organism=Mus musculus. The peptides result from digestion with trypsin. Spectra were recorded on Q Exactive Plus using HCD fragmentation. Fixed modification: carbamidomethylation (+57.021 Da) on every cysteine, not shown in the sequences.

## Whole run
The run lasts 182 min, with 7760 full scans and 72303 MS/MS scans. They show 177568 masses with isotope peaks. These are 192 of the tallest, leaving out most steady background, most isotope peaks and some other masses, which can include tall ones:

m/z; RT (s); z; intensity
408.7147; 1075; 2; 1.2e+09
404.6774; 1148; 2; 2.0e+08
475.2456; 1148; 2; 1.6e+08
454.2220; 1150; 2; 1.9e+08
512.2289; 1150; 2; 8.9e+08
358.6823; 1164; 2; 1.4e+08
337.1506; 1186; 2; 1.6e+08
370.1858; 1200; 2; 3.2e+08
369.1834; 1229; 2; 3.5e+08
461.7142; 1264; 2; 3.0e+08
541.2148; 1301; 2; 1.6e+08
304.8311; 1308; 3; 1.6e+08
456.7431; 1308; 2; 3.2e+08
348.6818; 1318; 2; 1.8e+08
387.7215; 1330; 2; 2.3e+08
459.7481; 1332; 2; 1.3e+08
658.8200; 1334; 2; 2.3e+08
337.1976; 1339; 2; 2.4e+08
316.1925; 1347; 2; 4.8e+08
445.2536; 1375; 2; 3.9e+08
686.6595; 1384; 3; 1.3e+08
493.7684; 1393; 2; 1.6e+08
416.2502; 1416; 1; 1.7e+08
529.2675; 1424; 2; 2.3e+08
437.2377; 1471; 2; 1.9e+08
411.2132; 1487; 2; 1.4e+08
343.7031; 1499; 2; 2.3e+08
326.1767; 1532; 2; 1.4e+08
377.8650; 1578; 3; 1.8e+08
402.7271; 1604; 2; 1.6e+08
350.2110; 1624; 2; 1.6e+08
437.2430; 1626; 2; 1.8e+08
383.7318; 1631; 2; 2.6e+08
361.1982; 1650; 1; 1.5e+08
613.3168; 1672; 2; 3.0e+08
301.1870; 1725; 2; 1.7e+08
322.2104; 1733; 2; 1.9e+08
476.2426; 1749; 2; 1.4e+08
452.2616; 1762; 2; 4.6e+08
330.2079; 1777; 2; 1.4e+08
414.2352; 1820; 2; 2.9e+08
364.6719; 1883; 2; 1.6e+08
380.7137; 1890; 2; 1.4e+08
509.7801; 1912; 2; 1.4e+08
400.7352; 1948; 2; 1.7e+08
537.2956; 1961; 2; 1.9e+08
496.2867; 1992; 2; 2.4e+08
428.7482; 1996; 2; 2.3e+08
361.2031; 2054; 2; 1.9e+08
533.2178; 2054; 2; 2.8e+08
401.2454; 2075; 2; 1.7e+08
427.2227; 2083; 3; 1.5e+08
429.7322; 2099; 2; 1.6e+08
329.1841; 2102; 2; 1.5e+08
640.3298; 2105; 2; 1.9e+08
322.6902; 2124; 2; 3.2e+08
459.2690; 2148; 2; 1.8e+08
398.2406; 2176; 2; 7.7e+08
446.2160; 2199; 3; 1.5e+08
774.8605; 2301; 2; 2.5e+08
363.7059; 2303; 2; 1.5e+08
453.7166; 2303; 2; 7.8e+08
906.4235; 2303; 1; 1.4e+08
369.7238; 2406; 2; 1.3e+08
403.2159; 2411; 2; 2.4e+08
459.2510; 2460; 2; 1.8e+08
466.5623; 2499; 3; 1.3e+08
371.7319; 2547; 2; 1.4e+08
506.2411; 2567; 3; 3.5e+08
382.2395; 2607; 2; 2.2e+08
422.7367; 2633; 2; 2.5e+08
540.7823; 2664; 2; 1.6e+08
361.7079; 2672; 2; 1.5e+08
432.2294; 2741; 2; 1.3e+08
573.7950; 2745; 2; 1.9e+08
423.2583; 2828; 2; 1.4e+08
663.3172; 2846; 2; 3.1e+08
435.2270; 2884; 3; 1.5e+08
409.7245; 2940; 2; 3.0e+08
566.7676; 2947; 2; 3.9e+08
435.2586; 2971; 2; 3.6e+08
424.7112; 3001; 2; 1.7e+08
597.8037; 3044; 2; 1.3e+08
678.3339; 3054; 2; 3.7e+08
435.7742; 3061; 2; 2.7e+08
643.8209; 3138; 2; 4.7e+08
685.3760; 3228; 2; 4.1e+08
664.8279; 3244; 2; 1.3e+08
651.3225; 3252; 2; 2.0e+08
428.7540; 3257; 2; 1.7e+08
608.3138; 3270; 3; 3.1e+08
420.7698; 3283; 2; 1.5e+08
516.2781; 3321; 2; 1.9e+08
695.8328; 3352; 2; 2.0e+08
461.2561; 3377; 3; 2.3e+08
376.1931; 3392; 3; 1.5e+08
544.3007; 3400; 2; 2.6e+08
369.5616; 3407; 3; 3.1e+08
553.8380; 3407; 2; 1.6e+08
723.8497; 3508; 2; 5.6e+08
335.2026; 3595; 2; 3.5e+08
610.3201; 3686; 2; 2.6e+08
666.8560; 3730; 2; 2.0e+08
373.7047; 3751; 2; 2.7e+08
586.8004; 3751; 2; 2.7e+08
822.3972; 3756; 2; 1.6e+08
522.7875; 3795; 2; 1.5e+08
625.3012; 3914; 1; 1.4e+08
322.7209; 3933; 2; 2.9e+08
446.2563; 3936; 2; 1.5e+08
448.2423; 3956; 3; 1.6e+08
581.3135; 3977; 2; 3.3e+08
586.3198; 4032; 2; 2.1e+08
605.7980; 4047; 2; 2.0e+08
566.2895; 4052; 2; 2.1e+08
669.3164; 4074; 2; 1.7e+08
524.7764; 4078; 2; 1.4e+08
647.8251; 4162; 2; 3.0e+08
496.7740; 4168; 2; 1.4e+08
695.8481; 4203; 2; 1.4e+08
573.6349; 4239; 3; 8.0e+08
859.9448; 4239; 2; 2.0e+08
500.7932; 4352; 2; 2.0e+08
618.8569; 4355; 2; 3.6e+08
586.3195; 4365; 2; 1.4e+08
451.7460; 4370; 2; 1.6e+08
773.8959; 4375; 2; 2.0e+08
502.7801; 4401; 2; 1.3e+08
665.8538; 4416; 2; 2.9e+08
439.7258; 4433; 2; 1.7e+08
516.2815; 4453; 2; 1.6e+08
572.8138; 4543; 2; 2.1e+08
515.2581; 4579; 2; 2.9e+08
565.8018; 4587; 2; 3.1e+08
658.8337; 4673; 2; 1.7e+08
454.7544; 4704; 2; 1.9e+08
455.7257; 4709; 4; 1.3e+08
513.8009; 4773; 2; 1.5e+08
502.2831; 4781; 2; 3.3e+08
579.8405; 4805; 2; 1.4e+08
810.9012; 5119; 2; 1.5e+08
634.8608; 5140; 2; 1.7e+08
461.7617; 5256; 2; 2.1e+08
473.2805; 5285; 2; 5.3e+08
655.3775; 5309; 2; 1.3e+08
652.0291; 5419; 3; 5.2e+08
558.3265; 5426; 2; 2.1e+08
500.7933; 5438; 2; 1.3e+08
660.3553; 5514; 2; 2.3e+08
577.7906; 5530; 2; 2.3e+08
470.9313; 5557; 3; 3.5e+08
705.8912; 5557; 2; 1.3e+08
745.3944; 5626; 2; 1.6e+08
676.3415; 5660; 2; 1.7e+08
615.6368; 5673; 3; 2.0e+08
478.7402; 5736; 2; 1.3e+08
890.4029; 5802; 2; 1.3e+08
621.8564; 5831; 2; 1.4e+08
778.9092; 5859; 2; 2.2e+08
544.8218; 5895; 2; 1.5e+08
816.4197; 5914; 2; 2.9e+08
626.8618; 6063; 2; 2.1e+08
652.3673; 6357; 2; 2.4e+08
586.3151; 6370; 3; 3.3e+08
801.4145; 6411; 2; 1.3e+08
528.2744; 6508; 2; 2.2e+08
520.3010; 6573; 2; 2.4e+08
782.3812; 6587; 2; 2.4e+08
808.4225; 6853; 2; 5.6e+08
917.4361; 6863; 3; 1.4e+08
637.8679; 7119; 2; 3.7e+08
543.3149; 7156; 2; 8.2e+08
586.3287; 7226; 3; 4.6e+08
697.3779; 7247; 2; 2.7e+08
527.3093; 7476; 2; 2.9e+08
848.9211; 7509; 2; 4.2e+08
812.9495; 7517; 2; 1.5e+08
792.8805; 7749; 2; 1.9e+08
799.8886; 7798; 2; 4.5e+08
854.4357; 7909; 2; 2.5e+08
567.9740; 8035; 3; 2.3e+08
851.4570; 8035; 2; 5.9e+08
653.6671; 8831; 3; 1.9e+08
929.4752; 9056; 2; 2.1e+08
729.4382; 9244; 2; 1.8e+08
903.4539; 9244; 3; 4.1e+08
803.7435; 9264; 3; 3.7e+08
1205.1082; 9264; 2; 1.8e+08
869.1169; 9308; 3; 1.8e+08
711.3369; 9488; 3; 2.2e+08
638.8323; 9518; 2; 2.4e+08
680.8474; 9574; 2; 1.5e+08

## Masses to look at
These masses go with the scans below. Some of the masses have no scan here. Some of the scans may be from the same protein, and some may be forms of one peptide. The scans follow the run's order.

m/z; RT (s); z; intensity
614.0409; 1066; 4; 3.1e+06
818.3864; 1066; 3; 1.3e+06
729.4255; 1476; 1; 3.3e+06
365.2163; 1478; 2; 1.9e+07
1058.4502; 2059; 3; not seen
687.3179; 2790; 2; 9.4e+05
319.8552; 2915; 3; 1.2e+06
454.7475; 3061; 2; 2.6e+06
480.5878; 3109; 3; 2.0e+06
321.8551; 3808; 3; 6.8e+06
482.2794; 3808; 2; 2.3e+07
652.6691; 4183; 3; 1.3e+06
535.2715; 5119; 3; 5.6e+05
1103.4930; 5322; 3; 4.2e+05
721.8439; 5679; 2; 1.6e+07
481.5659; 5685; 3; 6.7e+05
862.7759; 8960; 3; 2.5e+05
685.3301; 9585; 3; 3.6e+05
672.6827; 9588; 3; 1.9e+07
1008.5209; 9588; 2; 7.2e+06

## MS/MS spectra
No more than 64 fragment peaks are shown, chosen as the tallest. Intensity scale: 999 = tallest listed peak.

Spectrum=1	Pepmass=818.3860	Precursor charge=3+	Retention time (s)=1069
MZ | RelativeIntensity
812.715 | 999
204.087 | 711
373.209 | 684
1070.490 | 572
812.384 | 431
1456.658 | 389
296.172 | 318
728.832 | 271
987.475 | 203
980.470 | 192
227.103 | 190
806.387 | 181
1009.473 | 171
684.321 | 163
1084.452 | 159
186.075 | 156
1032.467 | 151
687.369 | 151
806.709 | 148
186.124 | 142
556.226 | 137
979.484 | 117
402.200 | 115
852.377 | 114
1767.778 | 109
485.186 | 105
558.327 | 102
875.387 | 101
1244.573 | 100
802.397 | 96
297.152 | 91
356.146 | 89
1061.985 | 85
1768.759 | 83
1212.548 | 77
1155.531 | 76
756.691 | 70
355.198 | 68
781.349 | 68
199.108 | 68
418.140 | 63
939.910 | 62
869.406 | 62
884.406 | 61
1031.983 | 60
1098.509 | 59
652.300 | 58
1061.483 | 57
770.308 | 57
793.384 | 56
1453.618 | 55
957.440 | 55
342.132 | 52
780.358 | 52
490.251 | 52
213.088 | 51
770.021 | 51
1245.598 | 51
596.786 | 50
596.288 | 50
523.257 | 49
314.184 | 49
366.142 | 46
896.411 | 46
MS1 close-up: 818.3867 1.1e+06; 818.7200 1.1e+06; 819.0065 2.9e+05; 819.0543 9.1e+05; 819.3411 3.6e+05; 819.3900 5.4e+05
Best candidate: QGKPEEEAKPDEQGQDEGKPEK
Estimated confidence: probable, 90%
Source protein: Transcription elongation factor A protein-like 3 (Tceal3, Q8R0A5)
What each peak is:
  186.12 internal-GK
  199.11 internal-PE-CO
  213.09 internal-PD
  227.10 internal-PE
  296.17 b3-H2O
  314.18 b3
  342.13 internal-PDE
  355.20 y3-H2O
  356.15 internal-PEE
  373.21 y3
  485.19 internal-PEEE
  490.25 b9-H2O++
  523.26 b5-NH3
  556.23 internal-PEEEA
  558.33 y5
  596.29 b11-H2O++
  596.79 b11-H2O++ 13C
  652.30 b6-NH3
  684.32 internal-PEEEAK
  687.37 y6
  728.83 y13++
  756.69 y20+++
  780.36 b7-H2O
  802.40 y7
  812.38 prec-H2O+++
  812.72 prec-NH3+++
  852.38 b8-NH3
  869.41 b8
  875.39 b16-NH3++
  884.41 y16-NH3++
  939.91 b17-NH3++
  957.44 y17++
  979.48 b9-H2O
  980.47 b9-NH3
  987.48 y9
  1032.47 b19-NH3++
  1061.48 y19-H2O++
  1061.99 y19-NH3++
  1070.49 y19++
  1098.51 y10-NH3
  1244.57 y11
  1456.66 y13

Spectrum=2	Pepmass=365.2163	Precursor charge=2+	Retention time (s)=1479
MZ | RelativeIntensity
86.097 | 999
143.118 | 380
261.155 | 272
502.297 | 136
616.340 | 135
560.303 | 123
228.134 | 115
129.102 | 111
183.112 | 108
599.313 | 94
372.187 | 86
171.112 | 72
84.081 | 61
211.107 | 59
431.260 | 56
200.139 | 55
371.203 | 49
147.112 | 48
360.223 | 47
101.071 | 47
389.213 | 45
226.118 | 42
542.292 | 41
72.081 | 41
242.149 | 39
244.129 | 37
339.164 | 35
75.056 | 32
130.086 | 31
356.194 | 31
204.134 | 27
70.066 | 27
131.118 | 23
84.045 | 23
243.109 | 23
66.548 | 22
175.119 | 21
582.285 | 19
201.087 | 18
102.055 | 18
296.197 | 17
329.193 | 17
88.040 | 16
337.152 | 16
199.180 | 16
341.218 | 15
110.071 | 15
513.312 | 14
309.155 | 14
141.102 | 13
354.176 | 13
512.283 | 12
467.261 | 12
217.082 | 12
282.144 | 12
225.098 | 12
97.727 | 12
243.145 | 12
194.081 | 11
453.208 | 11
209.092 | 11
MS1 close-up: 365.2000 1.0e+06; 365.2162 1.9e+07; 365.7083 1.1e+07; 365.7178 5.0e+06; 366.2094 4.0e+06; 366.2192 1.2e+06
Best candidate: LNLQGGK
Estimated confidence: confident, 99%
Source protein: Lipopolysaccharide-responsive and beige-like anchor protein (Lrba, Q9ESE1)
What each peak is:
  84.05 Q-NH3 immonium
  84.08 K-NH3 immonium
  86.10 L/I immonium
  101.07 Q immonium
  129.10 y1-H2O
  130.09 y1-NH3
  147.11 y1
  200.14 a2
  204.13 y2
  211.11 b2-NH3
  228.13 b2
  242.15 internal-LQ
  243.11 internal-QGG
  243.15 y3-H2O
  244.13 y3-NH3
  261.16 y3
  341.22 b3
  356.19 internal-NLQ
  371.20 y4-H2O
  372.19 y4-NH3
  389.21 y4
  502.30 y5
  599.31 y6-NH3
  616.34 y6

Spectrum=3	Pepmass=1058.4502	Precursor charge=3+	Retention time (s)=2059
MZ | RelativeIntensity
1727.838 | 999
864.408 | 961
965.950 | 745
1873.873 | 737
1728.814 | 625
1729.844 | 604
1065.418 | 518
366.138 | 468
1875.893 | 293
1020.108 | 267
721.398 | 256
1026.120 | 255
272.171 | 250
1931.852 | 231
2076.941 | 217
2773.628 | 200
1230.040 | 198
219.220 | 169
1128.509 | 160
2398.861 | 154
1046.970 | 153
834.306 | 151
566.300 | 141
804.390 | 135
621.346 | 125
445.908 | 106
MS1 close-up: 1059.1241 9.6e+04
Best candidate: YVHNHNVYTNN[Deamidated]ENCSSPSWQAMHEPR picked at isotope +1
Estimated confidence: unlikely, 20%
Other contenders: YVHNHNVYTNNEN[Deamidated]CSSPSWQAMHEPR picked at isotope +1, unlikely, 15%; YVHNHNVYTN[Deamidated]NENCSSPSWQAMHEPR picked at isotope +1, unlikely, 15%
Source protein: Extracellular sulfatase Sulf-1 (Sulf1, Q8K007), if the peptide is right
What each peak is (best match):
  272.17 y2
  864.41 b7
  1128.51 b9

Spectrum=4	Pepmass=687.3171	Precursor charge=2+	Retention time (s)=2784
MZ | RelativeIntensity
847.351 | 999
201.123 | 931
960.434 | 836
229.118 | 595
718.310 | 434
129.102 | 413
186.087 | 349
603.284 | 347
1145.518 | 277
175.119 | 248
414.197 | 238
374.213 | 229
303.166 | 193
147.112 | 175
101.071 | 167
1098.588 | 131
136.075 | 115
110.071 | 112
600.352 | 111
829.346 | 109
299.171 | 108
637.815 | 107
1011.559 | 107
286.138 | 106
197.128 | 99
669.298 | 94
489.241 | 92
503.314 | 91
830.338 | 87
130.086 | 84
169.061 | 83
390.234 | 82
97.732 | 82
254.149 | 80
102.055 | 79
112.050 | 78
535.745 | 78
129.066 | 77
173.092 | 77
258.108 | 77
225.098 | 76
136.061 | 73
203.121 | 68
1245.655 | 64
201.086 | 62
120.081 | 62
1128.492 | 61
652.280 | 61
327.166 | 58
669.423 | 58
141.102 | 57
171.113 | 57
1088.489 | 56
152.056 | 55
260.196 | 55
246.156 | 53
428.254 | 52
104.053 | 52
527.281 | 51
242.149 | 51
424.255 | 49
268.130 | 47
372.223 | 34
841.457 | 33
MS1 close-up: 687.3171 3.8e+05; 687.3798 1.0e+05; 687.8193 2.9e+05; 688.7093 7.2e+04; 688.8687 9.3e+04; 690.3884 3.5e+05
Best candidate: DLGQIEDNDQAR
Estimated confidence: confident, 99%
Source protein: Disco interacting protein 2 homolog C (Dip2c, E9PWR4)
What each peak is:
  101.07 Q immonium
  102.06 E immonium
  171.11 internal-LG
  175.12 y1
  186.09 internal-GQ
  201.12 a2
  229.12 b2
  242.15 internal-QI
  246.16 y2
  268.13 b3-H2O
  286.14 b3
  299.17 internal-LGQ
  374.21 y3
  414.20 b4
  489.24 y4
  527.28 b5
  535.75 y9-H2O++
  603.28 y5
  718.31 y6
  829.35 y7-H2O
  847.35 y7
  960.43 y8
  1088.49 y9
  1145.52 y10

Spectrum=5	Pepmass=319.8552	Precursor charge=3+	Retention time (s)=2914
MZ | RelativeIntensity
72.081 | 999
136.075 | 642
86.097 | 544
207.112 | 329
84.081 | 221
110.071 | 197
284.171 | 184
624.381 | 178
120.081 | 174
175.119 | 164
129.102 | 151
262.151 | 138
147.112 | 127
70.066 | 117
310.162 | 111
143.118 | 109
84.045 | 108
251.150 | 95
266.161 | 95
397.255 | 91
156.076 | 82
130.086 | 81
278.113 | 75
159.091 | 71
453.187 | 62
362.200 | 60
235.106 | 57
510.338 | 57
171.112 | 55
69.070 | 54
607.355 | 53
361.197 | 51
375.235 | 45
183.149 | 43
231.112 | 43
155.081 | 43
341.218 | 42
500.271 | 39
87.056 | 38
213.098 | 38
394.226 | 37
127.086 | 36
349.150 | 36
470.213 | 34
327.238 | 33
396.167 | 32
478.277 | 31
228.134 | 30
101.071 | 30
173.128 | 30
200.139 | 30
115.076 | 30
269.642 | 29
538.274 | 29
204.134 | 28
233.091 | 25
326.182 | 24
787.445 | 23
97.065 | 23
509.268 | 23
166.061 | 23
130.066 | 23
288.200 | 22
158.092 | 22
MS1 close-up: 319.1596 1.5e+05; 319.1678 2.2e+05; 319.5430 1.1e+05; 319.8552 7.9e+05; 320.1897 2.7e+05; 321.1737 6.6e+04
Best candidate: VAYNILHK
Estimated confidence: confident, 99%
Source protein: Disco interacting protein 2 homolog C (Dip2c, E9PWR4)
What each peak is:
  72.08 V immonium
  84.08 K-NH3 immonium
  86.10 L/I immonium
  87.06 N immonium
  110.07 H immonium
  129.10 y1-H2O
  130.09 y1-NH3
  136.08 Y immonium
  143.12 a2
  147.11 y1
  171.11 b2
  200.14 internal-NI-CO
  207.11 internal-AY-CO
  228.13 internal-NI
  235.11 internal-AY
  251.15 internal-LH
  266.16 y2-H2O
  278.11 internal-YN
  284.17 y2
  341.22 internal-NIL
  349.15 internal-AYN
  394.23 y6++
  397.26 y3
  478.28 internal-NILH
  510.34 y4
  607.36 y5-NH3
  624.38 y5
  787.45 y6

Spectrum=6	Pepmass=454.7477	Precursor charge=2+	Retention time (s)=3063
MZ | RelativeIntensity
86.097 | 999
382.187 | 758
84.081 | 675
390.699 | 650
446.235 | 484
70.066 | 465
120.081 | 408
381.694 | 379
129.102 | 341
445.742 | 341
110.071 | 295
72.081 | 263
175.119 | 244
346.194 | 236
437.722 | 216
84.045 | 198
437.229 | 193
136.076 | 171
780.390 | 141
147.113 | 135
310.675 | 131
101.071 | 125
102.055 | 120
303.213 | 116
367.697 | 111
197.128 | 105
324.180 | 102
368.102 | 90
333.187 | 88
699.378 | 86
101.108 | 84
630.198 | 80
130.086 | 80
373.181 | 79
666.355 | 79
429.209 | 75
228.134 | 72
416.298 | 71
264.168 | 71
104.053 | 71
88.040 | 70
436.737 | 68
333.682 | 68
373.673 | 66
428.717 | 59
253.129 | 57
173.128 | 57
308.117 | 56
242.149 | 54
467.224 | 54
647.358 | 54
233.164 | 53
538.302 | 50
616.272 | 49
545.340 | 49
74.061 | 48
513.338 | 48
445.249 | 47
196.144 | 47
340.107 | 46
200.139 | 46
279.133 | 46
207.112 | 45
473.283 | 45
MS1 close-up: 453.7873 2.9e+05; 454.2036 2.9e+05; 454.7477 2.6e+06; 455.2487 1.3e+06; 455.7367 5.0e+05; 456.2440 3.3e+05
Best candidate: none found

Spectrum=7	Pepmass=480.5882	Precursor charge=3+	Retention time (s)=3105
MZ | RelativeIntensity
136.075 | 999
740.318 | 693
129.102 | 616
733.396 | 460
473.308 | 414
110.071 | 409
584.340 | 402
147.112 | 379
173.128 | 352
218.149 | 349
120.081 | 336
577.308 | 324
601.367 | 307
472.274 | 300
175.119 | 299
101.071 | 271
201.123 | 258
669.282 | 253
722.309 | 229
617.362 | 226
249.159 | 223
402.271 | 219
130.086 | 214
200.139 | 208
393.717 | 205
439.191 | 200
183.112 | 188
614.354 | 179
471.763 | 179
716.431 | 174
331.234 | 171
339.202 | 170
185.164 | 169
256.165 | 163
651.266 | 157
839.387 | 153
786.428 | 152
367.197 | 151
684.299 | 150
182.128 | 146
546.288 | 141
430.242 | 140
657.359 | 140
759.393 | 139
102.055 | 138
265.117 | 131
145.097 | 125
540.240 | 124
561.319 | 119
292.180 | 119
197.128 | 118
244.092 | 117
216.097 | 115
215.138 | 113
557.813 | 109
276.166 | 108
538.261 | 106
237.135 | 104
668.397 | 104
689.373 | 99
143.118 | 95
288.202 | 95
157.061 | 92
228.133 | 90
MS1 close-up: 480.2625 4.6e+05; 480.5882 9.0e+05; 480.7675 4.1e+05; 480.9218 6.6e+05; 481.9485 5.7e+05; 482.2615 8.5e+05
Best candidate: SDVHTEAVQAALAK
Estimated confidence: confident, 99%
Source protein: Disco interacting protein 2 homolog C (Dip2c, E9PWR4)
What each peak is:
  101.07 Q immonium
  102.06 E immonium
  110.07 H immonium
  129.10 y1-H2O
  130.09 y1-NH3
  147.11 y1
  200.14 y2-H2O
  201.12 y2-NH3
  218.15 y2
  256.17 internal-AAL
  331.23 y3
  402.27 y4
  439.19 b4
  473.31 y5
  540.24 b5
  584.34 y6-NH3
  601.37 y6
  651.27 b6-H2O
  669.28 b6
  722.31 b7-H2O
  740.32 b7
  839.39 b8

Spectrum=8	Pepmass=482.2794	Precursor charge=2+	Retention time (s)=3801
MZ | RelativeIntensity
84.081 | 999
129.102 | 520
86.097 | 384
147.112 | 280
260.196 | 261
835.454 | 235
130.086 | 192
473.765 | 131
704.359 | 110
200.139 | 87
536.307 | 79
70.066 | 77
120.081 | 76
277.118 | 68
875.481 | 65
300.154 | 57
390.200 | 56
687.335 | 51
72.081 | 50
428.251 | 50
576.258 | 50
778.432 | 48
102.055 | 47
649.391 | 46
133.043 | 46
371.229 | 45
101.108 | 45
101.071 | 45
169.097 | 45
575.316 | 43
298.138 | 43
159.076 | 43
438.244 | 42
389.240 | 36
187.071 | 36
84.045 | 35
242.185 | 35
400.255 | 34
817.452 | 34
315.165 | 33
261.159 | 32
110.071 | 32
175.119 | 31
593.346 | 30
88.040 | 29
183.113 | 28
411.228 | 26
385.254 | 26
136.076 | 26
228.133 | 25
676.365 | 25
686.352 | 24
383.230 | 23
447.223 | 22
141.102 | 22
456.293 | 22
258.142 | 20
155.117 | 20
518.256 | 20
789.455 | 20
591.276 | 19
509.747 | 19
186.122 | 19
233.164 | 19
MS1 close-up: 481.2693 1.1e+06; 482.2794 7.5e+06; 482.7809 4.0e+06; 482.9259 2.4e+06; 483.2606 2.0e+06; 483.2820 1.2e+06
Best candidate: KGEIFELK
Estimated confidence: confident, 99%
Source protein: AP-2 complex subunit beta (Ap2b1, Q9DBG3) (or a close relative)
What each peak is:
  84.05 E-H2O immonium
  84.08 K-NH3 immonium
  86.10 L/I immonium
  101.11 a1
  102.06 E immonium
  120.08 F immonium
  129.10 y1-H2O
  130.09 y1-NH3
  147.11 y1
  159.08 internal-GE-CO
  169.10 b2-NH3
  186.12 b2
  187.07 internal-GE
  233.16 internal-IF-CO
  242.19 y2-H2O
  260.20 y2
  261.16 internal-IF
  277.12 internal-FE
  298.14 b3-NH3
  300.15 internal-GEI
  315.17 b3
  371.23 y3-H2O
  389.24 y3
  390.20 internal-EIF
  400.26 a4
  411.23 b4-NH3
  428.25 b4
  447.22 internal-GEIF
  473.77 prec-NH3++
  536.31 y4
  575.32 b5
  649.39 y5
  676.37 a6
  686.35 b6-H2O
  687.34 b6-NH3
  704.36 b6
  778.43 y6
  817.45 b7
  835.45 y7
Likely also present: NLALCPANHAPLR [z=3] - y1 175.12, b2 228.13, y3 385.25, y4 456.29, y5 593.35, y8 875.48

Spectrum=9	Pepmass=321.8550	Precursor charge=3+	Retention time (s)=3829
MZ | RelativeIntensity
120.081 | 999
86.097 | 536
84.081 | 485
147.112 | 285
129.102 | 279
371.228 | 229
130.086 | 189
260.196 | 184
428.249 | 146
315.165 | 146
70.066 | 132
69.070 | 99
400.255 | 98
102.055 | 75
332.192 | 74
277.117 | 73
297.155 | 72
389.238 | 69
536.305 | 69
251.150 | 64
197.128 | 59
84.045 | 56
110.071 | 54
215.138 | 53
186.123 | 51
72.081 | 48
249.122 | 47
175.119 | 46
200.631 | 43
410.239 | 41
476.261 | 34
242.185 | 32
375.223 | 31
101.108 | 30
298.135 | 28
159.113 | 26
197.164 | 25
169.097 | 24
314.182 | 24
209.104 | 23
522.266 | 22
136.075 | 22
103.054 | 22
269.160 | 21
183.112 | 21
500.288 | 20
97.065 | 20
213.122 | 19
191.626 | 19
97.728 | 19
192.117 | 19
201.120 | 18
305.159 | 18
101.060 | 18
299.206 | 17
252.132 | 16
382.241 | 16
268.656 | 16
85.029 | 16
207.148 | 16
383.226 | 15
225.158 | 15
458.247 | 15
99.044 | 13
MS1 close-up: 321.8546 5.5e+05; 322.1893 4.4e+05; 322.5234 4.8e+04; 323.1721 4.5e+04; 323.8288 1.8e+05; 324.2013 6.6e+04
Same neutral mass as scan 8, at another charge and at about the same time. Shared peaks include scan 8's b2, b3, b4, y1, y2, y3 and y4.
Best candidate: KGEIFELK
Estimated confidence: confident, 99%
Source protein: AP-2 complex subunit beta (Ap2b1, Q9DBG3) (or a close relative)
What each peak is:
  84.05 E-H2O immonium
  84.08 K-NH3 immonium
  86.10 L/I immonium
  101.11 a1
  102.06 E immonium
  120.08 F immonium
  129.10 y1-H2O
  130.09 y1-NH3
  147.11 y1
  169.10 b2-NH3
  186.12 b2
  242.19 y2-H2O
  249.12 internal-FE-CO
  260.20 y2
  268.66 y4++
  277.12 internal-FE
  297.16 b3-H2O
  315.17 b3
  371.23 y3-H2O
  389.24 y3
  400.26 a4
  410.24 b4-H2O
  428.25 b4
  536.31 y4

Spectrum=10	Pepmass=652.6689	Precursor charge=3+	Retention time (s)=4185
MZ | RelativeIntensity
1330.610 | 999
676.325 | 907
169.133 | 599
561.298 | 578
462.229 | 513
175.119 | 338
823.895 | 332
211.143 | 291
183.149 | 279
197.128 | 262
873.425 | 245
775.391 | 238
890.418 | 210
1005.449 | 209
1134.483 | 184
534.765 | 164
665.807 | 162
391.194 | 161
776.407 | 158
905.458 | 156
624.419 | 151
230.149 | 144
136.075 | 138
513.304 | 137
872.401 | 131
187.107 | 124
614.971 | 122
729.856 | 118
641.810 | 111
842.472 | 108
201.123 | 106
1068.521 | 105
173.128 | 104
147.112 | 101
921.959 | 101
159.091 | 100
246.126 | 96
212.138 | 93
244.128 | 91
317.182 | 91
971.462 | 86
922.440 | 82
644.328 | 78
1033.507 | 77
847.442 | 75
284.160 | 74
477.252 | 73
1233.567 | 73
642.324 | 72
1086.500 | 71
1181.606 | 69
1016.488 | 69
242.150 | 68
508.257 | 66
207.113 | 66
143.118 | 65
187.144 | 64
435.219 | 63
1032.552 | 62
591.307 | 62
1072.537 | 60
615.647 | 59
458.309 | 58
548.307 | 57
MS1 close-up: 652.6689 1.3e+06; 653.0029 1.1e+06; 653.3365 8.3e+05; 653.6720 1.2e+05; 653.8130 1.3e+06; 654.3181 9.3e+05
Best candidate: LPVSTKPVEDDVDVASER
Estimated confidence: confident, 99%
Source protein: ATP-binding cassette sub-family A member 2 (Abca2, P41234)
What each peak is:
  169.13 internal-PV-CO
  175.12 y1
  183.15 a2
  187.11 internal-VS
  197.13 internal-PV
  211.14 b2
  212.14 internal-TK-H2O
  230.15 internal-TK
  284.16 internal-PVS
  317.18 internal-STK
  391.19 y3
  462.23 y4
  513.30 internal-PVSTK
  561.30 y5
  591.31 b11++
  614.97 y17+++
  665.81 y12++
  676.33 y6
  729.86 y13++
  775.39 y7
  823.90 y15++
  872.40 y8-H2O
  873.43 y16++
  890.42 y8
  921.96 y17++
  1005.45 y9
  1134.48 y10
  1181.61 b11
  1233.57 y11
  1330.61 y12
Likely also present: ASLQELDLSSNK [z=2] - y1 147.11, y4 435.22, y5 548.31, y8 905.46, y9 1033.51

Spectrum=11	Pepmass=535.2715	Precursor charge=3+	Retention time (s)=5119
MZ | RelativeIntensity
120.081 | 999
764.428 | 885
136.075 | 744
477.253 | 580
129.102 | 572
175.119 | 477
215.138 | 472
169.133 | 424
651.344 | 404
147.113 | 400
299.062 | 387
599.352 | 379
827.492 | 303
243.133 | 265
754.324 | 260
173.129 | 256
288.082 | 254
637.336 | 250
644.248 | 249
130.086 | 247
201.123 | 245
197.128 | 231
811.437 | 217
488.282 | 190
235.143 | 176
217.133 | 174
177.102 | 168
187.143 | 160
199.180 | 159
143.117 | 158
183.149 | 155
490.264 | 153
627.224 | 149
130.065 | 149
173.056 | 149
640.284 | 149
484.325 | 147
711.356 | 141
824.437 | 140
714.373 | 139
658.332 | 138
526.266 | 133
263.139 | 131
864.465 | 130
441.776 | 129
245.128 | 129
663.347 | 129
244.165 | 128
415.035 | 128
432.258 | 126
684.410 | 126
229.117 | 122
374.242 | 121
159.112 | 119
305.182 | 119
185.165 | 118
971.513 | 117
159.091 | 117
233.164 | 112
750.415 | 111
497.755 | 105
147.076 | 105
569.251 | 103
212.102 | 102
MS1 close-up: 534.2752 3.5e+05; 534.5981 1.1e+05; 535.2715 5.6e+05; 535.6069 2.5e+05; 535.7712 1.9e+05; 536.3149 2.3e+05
Best candidate: DGDLENPVLYNGAVK
Estimated confidence: confident, 99%
Source protein: Endoplasmic reticulum resident protein 29 (Erp29, P57759)
What each peak is:
  129.10 y1-H2O
  130.09 y1-NH3
  136.08 Y immonium
  147.11 y1
  159.11 y3++
  173.06 b2
  288.08 b3
  374.24 y4
  488.28 y5
  490.26 internal-VLYN
  627.22 b6-NH3
  644.25 b6
  651.34 y6
  764.43 y7

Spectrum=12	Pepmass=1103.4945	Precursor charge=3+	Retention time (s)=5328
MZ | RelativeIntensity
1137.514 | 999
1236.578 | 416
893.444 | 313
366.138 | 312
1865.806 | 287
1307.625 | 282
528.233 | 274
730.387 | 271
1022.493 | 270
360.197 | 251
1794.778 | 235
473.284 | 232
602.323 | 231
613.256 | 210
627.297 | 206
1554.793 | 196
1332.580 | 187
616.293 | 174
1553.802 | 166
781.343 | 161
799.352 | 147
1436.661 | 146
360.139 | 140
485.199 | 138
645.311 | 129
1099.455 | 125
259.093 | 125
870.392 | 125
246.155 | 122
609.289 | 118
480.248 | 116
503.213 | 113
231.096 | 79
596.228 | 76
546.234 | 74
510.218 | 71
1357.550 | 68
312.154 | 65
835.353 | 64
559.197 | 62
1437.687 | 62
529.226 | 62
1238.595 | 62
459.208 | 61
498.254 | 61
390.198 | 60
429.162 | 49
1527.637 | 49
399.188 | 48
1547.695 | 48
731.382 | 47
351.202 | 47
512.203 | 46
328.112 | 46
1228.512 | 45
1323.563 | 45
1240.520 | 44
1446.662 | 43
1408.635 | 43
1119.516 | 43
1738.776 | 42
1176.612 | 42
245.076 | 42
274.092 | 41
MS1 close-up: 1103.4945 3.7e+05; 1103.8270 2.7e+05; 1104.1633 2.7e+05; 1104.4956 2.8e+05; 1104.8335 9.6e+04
Best candidate: VTEESVPSGENQSVAGGDEEAVDEYQELNAR
Estimated confidence: confident, 99%
Source protein: a variant or close relative of Exocyst complex component 1 (Exoc1, Q8R3S6)
What each peak is:
  231.10 internal-TE
  245.08 internal-DE
  246.16 y2
  259.09 internal-EE
  312.15 b3-H2O
  360.14 internal-TEE
  360.20 y3
  459.21 b4
  473.28 y4
  485.20 internal-PSGEN
  528.23 b5-H2O
  546.23 b5
  602.32 y5
  613.26 internal-PSGENQ
  627.30 b6-H2O
  645.31 b6
  730.39 y6
  893.44 y7
  1022.49 y8
  1119.52 y9-H2O
  1137.51 y9
  1236.58 y10
  1240.52 y23++
  1307.63 y11
  1323.56 y25-H2O++
  1332.58 y25++
  1436.66 y12
  1547.70 y13-H2O
  1794.78 y16
  1865.81 y17

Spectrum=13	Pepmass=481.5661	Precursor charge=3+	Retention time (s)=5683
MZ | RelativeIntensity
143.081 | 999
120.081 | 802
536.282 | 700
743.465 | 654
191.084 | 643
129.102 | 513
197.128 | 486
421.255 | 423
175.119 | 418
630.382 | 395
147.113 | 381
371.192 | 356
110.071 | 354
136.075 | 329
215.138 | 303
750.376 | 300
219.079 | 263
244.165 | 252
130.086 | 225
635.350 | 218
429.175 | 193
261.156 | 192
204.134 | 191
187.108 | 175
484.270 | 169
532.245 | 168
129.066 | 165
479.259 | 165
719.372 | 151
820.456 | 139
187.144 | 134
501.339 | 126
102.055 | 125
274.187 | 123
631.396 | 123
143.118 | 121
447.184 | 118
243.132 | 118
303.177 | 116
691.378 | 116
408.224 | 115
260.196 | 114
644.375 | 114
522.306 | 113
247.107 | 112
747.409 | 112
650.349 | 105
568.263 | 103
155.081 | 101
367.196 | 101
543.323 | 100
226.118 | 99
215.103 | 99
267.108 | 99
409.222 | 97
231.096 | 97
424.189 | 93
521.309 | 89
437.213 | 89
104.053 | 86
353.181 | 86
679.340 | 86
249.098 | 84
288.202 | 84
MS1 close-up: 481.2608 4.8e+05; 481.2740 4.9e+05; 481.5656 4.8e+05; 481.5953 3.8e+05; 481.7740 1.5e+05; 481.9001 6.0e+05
Best candidate: EYATEVDVDFVR
Estimated confidence: confident, 99%
Source protein: AP-2 complex subunit beta (Ap2b1, Q9DBG3) (or a close relative)
What each peak is:
  102.06 a1
  120.08 F immonium
  136.08 Y immonium
  175.12 y1
  274.19 y2
  421.26 y3
  447.18 b4-H2O
  536.28 y4
  635.35 y5
  750.38 y6

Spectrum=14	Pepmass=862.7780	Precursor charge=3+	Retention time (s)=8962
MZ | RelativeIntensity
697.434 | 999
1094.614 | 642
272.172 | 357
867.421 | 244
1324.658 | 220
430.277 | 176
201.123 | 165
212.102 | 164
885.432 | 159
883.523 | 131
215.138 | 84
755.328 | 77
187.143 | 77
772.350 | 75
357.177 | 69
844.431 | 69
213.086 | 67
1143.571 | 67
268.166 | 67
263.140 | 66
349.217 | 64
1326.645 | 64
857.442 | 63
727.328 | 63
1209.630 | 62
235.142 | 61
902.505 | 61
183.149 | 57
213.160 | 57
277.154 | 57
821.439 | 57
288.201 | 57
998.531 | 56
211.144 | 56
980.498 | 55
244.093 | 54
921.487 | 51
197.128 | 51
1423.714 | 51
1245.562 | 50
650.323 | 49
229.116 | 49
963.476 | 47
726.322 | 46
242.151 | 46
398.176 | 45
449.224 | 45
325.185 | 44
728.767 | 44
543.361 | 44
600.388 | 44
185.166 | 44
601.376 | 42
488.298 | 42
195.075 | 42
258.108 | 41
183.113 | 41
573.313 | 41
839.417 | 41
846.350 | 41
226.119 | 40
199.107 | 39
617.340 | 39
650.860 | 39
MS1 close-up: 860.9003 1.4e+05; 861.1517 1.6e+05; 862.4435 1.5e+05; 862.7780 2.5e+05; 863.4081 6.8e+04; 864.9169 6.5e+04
Best candidate: QEVEGTAGLLYVDDPNWPGIGVVR picked at isotope +2
Estimated confidence: confident, 99%
Source protein: Pyridoxal-dependent decarboxylase domain-containing protein 1 (Pdxdc1, Q99K01)
What each peak is:
  201.12 internal-EV-CO
  212.10 internal-PN
  213.09 internal-DP
  229.12 internal-EV
  235.14 internal-YV-CO
  242.15 internal-AGL
  258.11 b2
  263.14 internal-YV
  268.17 internal-PGI
  277.15 internal-LY
  325.19 internal-PGIG
  349.22 y7++
  357.18 b3
  430.28 y4
  543.36 y5
  600.39 y6
  697.43 y7
  755.33 b8-NH3
  772.35 b8
  857.44 a9
  867.42 b9-H2O
  883.52 y8
  885.43 b9
  980.50 b10-H2O
  998.53 b10
  1094.61 y10
  1143.57 b11-H2O
  1209.63 y11
  1324.66 y12
  1423.71 y13

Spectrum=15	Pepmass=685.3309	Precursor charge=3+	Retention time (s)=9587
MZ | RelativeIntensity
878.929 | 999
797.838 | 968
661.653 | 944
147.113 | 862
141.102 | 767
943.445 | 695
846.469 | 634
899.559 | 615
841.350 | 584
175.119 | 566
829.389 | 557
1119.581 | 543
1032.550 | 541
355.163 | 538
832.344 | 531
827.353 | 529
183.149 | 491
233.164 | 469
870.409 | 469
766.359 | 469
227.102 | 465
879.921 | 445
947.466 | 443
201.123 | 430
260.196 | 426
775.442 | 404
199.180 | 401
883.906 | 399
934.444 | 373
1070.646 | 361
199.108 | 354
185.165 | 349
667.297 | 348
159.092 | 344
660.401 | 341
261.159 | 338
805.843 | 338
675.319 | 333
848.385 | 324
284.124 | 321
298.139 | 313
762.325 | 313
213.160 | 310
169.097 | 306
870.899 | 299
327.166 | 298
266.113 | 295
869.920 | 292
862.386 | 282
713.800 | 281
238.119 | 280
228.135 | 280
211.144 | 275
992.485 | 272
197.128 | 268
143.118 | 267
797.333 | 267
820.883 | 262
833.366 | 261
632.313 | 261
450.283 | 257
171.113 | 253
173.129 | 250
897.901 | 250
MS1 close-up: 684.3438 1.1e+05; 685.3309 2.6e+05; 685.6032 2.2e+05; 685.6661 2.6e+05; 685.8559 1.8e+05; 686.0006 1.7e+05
Best candidate: none found

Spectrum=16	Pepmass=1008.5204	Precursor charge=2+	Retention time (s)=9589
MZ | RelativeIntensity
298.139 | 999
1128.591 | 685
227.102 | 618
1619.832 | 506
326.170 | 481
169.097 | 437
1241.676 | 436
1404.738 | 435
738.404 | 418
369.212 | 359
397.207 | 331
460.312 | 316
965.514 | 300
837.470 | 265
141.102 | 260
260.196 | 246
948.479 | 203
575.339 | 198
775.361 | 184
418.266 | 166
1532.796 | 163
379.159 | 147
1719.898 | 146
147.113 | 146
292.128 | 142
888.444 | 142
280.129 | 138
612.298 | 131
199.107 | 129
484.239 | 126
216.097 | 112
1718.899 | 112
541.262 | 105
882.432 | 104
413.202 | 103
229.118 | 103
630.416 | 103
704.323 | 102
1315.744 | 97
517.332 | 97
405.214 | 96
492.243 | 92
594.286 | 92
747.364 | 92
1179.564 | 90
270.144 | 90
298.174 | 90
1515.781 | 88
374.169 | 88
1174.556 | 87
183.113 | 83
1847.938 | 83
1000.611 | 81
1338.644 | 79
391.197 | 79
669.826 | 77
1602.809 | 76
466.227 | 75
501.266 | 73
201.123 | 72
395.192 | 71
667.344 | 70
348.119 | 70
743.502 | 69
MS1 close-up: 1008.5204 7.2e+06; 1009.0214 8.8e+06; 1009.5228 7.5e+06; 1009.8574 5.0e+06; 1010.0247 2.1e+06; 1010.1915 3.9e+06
Best candidate: APEVSQYIYQVYDSILK
Estimated confidence: confident, 99%
Source protein: AP-2 complex subunit beta (Ap2b1, Q9DBG3)
What each peak is:
  141.10 a2
  147.11 y1
  169.10 b2
  183.11 internal-SI-H2O
  199.11 internal-PE-CO
  201.12 internal-SI
  216.10 internal-SQ
  227.10 internal-PE
  229.12 internal-EV
  260.20 y2
  270.14 a3
  280.13 b3-H2O
  292.13 internal-QY
  298.14 b3
  326.17 internal-PEV
  369.21 a4
  379.16 internal-SQY
  391.20 internal-YQV
  397.21 b4
  405.21 internal-QYI
  413.20 internal-PEVS
  460.31 y4
  466.23 b5-H2O
  484.24 b5
  492.24 internal-SQYI
  541.26 internal-PEVSQ
  575.34 y5
  594.29 b6-H2O
  612.30 b6
  704.32 internal-PEVSQY
  738.40 y6
  747.36 a7
  775.36 b7
  837.47 y7
  888.44 b8
  1128.59 y9
  1179.56 b10
  1241.68 y10
  1404.74 y11
  1515.78 y12-NH3
  1532.80 y12
  1602.81 y13-NH3
  1619.83 y13
  1718.90 y14
  1719.90 y14 13C
  1847.94 y15

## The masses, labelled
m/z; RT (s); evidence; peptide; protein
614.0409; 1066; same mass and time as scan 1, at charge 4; QGKPEEEAKPDEQGQDEGKPEK; Tceal3
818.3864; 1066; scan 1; QGKPEEEAKPDEQGQDEGKPEK; Tceal3
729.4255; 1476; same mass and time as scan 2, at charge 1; LNLQGGK; Lrba
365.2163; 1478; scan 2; LNLQGGK; Lrba
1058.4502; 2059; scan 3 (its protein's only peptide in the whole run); YVHNHNVYTNN[Deamidated]ENCSSPSWQAMHEPR picked at isotope +1 (only a guess); Sulf1, if the peptide is right (rests on one peptide)
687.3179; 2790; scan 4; DLGQIEDNDQAR; Dip2c
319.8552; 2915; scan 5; VAYNILHK; Dip2c
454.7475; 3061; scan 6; unlabelled; -
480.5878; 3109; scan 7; SDVHTEAVQAALAK; Dip2c
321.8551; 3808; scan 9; KGEIFELK; Ap2b1 (or a close relative)
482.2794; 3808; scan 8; KGEIFELK; Ap2b1 (or a close relative)
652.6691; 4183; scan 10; LPVSTKPVEDDVDVASER; Abca2
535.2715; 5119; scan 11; DGDLENPVLYNGAVK; Erp29
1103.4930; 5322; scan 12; VTEESVPSGENQSVAGGDEEAVDEYQELNAR; a variant or close relative of Exoc1
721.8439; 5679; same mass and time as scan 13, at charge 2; EYATEVDVDFVR; Ap2b1 (or a close relative)
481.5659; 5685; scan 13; EYATEVDVDFVR; Ap2b1 (or a close relative)
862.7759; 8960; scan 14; QEVEGTAGLLYVDDPNWPGIGVVR picked at isotope +2; Pdxdc1
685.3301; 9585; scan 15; unlabelled; -
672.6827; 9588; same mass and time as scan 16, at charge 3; APEVSQYIYQVYDSILK; Ap2b1
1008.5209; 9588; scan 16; APEVSQYIYQVYDSILK; Ap2b1

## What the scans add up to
- Scans 4, 5 and 7: 3 peptides of Disco interacting protein 2 homolog C (Dip2c, E9PWR4). These scans cover residues 89-102, 362-369 and 957-968 of its 1557 residues.
- Scans 8, 9, 13 and 16: 3 peptides of AP-2 complex subunit beta (Ap2b1, Q9DBG3). These scans cover residues 12-19, 360-371 and 920-936 of its 937 residues. 2 of the peptides could also come from a close relative.